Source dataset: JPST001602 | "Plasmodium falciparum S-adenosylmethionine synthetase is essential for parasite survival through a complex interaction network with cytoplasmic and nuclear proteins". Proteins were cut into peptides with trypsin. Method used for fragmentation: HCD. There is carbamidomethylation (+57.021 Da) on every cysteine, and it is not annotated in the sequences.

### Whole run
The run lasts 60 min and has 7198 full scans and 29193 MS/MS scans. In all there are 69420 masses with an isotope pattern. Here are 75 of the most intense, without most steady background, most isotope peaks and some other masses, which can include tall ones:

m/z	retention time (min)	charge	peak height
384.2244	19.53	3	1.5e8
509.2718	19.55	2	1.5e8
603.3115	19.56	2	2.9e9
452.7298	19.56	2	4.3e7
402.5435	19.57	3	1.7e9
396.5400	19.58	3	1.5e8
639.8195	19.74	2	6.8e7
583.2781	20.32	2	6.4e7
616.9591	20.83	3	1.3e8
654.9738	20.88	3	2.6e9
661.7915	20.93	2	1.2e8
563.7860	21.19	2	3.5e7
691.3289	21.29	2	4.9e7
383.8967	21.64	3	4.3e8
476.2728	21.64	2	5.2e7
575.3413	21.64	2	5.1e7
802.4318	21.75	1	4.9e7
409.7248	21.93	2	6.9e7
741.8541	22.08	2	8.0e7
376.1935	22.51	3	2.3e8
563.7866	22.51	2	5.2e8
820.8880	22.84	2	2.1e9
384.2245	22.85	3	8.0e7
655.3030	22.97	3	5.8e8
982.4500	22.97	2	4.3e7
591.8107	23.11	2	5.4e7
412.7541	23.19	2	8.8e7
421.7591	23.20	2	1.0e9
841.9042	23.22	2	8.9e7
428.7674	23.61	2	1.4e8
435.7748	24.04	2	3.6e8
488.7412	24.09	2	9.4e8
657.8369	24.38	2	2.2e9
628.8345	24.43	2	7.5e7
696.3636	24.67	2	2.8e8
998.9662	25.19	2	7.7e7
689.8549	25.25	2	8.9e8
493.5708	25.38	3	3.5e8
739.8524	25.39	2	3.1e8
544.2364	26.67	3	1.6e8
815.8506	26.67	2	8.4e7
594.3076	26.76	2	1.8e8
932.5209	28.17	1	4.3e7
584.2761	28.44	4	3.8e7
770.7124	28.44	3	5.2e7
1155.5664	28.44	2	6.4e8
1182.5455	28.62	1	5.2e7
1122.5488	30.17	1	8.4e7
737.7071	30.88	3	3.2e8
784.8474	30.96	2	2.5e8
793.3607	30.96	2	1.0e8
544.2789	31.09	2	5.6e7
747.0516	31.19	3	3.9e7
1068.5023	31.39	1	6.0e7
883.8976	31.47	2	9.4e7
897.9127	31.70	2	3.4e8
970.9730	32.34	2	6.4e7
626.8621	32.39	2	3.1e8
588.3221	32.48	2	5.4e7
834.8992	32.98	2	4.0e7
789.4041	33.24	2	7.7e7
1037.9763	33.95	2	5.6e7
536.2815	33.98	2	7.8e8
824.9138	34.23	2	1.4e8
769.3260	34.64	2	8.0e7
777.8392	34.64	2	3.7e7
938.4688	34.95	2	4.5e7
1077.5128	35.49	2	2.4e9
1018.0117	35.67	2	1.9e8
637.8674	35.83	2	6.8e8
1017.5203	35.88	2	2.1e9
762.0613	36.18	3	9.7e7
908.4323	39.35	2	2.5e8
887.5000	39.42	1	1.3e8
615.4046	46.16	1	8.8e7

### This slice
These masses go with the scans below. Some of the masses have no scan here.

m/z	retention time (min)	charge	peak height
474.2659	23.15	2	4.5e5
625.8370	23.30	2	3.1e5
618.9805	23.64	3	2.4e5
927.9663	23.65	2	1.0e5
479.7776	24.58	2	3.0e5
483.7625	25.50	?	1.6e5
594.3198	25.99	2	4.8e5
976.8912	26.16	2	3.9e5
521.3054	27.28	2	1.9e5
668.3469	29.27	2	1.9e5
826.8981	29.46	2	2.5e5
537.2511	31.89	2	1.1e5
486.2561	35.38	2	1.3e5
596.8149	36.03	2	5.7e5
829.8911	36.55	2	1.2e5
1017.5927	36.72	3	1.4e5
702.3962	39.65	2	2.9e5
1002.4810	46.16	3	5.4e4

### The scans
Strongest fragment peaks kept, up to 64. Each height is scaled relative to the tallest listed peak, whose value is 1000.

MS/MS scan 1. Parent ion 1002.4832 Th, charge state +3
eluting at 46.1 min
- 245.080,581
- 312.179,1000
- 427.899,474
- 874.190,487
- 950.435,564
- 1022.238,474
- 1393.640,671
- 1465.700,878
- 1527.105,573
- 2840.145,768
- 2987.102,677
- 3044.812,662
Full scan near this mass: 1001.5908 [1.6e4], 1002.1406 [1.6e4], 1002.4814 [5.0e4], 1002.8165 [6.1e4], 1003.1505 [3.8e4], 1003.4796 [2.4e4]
Matched peaks: 245.080: b2 | 312.179: y2 | 950.435: y8 | 1393.640: y12
Peptide matches: {"DESNNLNSLNDILVADTINFTFGADHR": 0.60, "something else": 0.40}

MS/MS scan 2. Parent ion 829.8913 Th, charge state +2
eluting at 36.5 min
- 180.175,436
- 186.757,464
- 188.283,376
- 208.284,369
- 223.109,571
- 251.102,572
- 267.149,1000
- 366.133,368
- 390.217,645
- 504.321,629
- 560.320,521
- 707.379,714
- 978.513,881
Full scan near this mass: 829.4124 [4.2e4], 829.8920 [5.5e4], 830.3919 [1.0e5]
Matched peaks: 223.109: a2 | 251.102: b2 | 390.217: y3 | 560.320: y5 | 707.379: y6 | 978.513: y9
Peptide matches: {"YSESDVDGVFGLGWK": 0.90}

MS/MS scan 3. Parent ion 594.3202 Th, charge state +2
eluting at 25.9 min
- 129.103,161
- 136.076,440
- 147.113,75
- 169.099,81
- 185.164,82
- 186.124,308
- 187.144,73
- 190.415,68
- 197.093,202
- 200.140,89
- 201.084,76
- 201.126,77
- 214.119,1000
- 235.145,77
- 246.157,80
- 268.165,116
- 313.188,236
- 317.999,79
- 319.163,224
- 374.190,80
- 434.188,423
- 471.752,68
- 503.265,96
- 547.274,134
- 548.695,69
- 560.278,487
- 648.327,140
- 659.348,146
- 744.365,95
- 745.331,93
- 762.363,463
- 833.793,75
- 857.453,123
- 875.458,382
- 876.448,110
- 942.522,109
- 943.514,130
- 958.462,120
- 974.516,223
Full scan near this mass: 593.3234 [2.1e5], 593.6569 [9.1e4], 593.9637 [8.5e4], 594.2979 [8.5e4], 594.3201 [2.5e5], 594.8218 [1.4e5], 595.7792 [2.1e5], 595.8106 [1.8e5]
Matched peaks: 129.103: y1-H2O | 147.113: y1 | 186.124: a2 | 197.093: b2-NH3 | 214.119: b2 | 313.188: b3 | 319.163: y3 | 434.188: y4 | 547.274: y5 | 648.327: y6 | 744.365: y7-H2O | 745.331: y7-NH3 | 762.363: y7 | 875.458: y8 | 974.516: y9
Peptide matches: {"VNVLNTLN(+0.98)GDK": 0.99}

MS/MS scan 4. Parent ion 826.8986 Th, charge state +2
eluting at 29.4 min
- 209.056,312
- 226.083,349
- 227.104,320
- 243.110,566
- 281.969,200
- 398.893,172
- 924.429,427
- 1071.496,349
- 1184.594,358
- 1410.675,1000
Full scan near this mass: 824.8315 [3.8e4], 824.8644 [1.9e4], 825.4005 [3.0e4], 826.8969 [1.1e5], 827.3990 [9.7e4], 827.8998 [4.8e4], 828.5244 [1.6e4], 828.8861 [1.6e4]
Matched peaks: 226.083: b2-NH3 | 227.104: int PE | 243.110: b2 | 924.429: y7 | 1071.496: y8 | 1410.675: y11
Peptide matches: {"NQPELFYDEQELK": 0.90}

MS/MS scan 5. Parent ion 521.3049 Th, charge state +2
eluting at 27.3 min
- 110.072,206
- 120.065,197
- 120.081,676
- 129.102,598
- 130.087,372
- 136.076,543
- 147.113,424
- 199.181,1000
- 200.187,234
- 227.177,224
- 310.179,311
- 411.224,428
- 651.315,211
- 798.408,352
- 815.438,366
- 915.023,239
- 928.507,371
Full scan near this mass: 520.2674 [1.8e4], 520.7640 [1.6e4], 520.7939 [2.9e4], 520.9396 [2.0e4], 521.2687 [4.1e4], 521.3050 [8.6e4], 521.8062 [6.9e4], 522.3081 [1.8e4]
Matched peaks: 129.102: y1-H2O | 130.087: y1-NH3 | 136.076: immonium Y | 147.113: y1 | 199.181: a2 | 227.177: b2 | 310.179: y2 | 411.224: y3 | 798.408: y6-NH3 | 815.438: y6 | 928.507: y7
Peptide matches: {"IIQYLTYK": 0.99}

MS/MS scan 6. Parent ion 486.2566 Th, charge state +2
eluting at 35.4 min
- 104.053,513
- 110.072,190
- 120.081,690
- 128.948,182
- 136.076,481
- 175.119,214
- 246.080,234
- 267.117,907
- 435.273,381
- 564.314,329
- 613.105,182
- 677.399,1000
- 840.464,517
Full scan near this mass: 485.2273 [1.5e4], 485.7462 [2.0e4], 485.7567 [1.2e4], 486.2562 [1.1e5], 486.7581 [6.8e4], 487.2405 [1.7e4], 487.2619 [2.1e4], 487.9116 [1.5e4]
Matched peaks: 104.053: immonium M | 120.081: immonium F | 136.076: immonium Y | 175.119: y1 | 267.117: a2 | 435.273: y3 | 564.314: y4 | 677.399: y5 | 840.464: y6
Peptide matches: {"MYLEFLR": 0.99}

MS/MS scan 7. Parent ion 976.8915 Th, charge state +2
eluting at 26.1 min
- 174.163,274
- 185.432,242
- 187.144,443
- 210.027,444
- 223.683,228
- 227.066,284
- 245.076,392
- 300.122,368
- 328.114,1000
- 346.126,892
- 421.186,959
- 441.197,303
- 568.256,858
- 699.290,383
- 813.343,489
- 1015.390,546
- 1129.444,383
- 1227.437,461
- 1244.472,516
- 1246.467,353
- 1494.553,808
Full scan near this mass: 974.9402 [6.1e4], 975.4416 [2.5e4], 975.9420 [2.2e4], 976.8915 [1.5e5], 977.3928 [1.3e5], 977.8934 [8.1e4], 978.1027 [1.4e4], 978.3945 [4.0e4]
Matched peaks: 227.066: b2-H2O | 245.076: b2 | 328.114: b3-H2O | 346.126: b3 | 421.186: y3 | 441.197: b4-H2O | 568.256: y4 | 699.290: y5 | 813.343: y6 | 1015.390: y8 | 1129.444: y9 | 1227.437: y10-NH3 | 1244.472: y10 | 1494.553: y12
Peptide matches: {"EDTLSYDNSDNMFCNK": 0.99}

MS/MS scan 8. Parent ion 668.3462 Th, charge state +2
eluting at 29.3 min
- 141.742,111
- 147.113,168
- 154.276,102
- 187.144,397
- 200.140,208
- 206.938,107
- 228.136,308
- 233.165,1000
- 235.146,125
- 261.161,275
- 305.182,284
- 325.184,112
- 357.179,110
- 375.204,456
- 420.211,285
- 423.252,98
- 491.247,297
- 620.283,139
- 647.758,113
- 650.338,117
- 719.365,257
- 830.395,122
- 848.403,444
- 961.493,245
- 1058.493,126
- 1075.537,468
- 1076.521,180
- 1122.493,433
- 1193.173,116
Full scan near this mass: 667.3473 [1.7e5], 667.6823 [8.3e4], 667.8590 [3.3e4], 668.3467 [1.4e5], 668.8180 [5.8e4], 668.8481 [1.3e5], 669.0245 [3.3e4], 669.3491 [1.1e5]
Matched peaks: 147.113: y1 | 200.140: int IN-CO | 228.136: int IN | 233.165: a2 | 261.161: b2 | 305.182: y3 | 357.179: int NLE | 375.204: b3 | 420.211: y4 | 491.247: y5 | 620.283: y6 | 719.365: y7 | 830.395: y8-H2O | 848.403: y8 | 961.493: y9 | 1058.493: y10-NH3 | 1075.537: y10
Peptide matches: {"FINLEVEAN(+0.98)GTK": 0.99}

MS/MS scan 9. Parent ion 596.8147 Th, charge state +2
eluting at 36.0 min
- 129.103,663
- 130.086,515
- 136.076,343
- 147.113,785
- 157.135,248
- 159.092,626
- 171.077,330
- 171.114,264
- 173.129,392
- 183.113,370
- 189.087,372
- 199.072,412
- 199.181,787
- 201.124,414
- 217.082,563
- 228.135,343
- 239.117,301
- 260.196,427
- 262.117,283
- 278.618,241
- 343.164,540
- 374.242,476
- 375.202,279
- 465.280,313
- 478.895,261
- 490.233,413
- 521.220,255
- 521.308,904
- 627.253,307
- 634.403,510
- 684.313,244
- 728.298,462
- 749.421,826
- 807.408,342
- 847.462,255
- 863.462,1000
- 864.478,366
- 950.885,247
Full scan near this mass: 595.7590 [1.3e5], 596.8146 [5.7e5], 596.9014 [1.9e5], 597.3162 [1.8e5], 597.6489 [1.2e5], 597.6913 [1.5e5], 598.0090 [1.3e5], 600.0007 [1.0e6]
Matched peaks: 129.103: y1-H2O | 130.086: y1-NH3 | 147.113: y1 | 173.129: int SL-CO | 183.113: int SL-H2O | 189.087: a2 | 199.072: b2-H2O | 201.124: int SL | 217.082: b2 | 228.135: int LN | 260.196: y2 | 262.117: int FN | 343.164: int LND | 374.242: y3 | 375.202: int LFN | 490.233: int NDLF | 521.308: y4 | 634.403: y5 | 749.421: y6 | 863.462: y7
Peptide matches: {"ESLNDLFNIK": 0.99}

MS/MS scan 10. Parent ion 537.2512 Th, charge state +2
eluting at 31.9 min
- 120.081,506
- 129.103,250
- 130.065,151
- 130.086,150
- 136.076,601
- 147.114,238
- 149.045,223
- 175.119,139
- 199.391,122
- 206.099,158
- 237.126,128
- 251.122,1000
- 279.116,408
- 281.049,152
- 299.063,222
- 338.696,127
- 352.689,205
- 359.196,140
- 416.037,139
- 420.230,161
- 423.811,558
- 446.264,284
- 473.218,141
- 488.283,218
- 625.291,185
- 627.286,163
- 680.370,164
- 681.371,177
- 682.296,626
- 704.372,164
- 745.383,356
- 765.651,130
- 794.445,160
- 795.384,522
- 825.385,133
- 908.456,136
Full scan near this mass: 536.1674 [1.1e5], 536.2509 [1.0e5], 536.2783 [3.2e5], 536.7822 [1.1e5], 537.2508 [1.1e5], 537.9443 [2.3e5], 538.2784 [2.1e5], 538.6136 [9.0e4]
Matched peaks: 120.081: immonium F | 175.119: y1 | 251.122: a2 | 279.116: b2 | 682.296: y5 | 795.384: y6
Peptide matches: {"MFIFAECR": 0.90}

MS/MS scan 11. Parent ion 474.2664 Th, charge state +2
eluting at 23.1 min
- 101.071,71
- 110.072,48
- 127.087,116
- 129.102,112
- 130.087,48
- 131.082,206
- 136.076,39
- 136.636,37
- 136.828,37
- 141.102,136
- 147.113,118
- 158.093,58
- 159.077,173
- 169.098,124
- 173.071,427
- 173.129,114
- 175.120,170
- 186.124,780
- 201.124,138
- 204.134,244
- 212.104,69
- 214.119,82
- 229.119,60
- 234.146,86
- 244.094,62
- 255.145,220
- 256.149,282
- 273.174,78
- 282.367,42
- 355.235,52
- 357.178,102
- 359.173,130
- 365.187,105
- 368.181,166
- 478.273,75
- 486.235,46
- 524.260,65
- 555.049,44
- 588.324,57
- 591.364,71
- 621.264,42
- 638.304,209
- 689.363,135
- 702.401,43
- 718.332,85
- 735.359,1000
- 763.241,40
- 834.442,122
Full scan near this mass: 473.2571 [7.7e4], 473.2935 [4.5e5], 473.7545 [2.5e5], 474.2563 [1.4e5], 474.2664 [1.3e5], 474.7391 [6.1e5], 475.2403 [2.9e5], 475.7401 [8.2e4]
Matched peaks: 101.071: immonium Q | 129.102: y1-H2O | 130.087: y1-NH3 | 147.113: y1 | 201.124: a2 | 229.119: b2 | 234.146: y2 | 357.178: b3 | 365.187: y3 | 478.273: y4 | 591.364: y5 | 834.442: y7
Peptide matches: {"IDQIIMSK": 0.90}

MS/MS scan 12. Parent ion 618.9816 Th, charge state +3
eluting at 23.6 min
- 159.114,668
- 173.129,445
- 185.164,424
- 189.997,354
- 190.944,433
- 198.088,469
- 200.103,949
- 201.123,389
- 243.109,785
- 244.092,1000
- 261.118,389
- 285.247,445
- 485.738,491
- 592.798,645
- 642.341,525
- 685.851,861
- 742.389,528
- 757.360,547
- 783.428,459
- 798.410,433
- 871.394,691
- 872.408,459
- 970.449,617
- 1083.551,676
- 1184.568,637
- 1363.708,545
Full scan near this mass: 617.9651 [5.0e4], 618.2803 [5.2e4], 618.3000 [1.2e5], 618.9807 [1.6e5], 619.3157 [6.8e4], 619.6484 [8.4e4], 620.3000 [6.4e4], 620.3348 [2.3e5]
Matched peaks: 173.129: int IS-CO | 200.103: int AQ | 201.123: int IS | 244.092: b3 | 485.738: y8++ | 592.798: y10++ | 642.341: y11++ | 685.851: y12++ | 742.389: y13++ | 757.360: y6 | 871.394: y7 | 970.449: y8 | 1083.551: y9 | 1184.568: y10
Peptide matches: {"GDAQISVTLVNHSEQEK": 0.99}

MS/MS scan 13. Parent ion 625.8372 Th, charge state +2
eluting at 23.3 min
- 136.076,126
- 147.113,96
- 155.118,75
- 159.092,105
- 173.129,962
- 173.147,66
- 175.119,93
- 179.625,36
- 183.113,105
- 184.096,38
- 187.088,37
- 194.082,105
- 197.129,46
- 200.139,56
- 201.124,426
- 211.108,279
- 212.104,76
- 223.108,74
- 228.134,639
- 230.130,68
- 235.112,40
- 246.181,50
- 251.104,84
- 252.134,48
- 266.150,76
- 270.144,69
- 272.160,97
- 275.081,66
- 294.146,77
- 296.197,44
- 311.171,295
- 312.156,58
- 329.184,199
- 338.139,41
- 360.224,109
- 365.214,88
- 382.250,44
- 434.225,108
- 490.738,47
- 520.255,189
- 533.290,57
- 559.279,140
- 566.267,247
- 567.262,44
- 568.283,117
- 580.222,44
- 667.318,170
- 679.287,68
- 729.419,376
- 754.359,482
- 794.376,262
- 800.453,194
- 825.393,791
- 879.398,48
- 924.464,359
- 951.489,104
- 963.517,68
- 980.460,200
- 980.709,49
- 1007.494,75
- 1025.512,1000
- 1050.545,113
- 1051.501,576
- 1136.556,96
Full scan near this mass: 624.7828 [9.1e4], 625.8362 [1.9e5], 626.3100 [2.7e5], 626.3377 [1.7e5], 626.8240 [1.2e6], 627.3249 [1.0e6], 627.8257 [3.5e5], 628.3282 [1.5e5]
Matched peaks: 136.076: immonium Y | 147.113: y1 | 173.129: a2 | 183.113: b2-H2O | 201.124: b2 | 270.144: b3-H2O | 296.197: int PVV | 329.184: y3-H2O | 365.214: y7++ | 434.225: y4 | 533.290: y5 | 729.419: y7 | 800.453: y8 | 963.517: y9 | 1050.545: y10
Peptide matches: {"LSSYAPVVSAEK": 0.99}

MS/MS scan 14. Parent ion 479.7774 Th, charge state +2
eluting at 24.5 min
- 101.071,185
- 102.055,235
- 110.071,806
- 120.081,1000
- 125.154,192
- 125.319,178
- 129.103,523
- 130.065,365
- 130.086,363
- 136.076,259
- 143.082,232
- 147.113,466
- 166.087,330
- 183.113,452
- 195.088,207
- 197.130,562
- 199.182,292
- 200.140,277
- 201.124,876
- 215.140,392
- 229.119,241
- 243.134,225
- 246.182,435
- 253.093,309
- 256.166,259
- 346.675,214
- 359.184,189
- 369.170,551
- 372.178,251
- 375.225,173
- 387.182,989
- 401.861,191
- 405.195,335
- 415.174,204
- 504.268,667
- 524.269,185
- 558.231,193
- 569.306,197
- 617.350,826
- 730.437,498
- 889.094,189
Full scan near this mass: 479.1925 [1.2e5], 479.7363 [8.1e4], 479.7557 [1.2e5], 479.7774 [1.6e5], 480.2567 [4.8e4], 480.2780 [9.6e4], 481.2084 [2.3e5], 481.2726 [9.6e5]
Matched peaks: 102.055: a1 | 129.103: y1-H2O | 130.086: y1-NH3 | 147.113: y1 | 201.124: a2 | 229.119: b2 | 246.182: y2 | 372.178: int IEE | 375.225: y3 | 504.268: y4 | 617.350: y5 | 730.437: y6
Peptide matches: {"EVIIEEVK": 0.99}

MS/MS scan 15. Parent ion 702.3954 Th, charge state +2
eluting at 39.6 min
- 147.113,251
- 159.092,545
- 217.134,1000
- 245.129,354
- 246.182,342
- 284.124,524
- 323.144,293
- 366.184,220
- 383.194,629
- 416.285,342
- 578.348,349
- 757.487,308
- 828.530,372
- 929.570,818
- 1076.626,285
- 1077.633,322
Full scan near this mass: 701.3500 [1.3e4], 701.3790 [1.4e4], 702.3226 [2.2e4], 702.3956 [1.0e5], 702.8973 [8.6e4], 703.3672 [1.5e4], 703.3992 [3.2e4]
Matched peaks: 147.113: y1 | 217.134: int PF-CO | 245.129: int PF | 246.182: y2 | 416.285: y4 | 578.348: y11-H2O++ | 757.487: y7 | 828.530: y8 | 929.570: y9 | 1076.626: y10 | 1077.633: y10 M+1
Peptide matches: {"ETPFTADLIGIVK": 0.99}

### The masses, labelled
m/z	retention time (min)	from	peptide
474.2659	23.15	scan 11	IDQIIMSK
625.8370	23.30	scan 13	LSSYAPVVSAEK
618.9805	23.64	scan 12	GDAQISVTLVNHSEQEK
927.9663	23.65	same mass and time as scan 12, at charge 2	GDAQISVTLVNHSEQEK
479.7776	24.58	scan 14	EVIIEEVK
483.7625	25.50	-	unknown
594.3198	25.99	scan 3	VNVLNTLN(+0.98)GDK
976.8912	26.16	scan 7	EDTLSYDNSDNMFCNK
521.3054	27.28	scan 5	IIQYLTYK
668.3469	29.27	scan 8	FINLEVEAN(+0.98)GTK
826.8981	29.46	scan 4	NQPELFYDEQELK
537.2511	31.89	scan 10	MFIFAECR
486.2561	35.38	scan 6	MYLEFLR
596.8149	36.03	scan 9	ESLNDLFNIK
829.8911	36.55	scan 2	YSESDVDGVFGLGWK
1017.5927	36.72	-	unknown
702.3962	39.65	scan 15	ETPFTADLIGIVK
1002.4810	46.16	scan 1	DESNNLNSLNDILVADTINFTFGADHR (uncertain)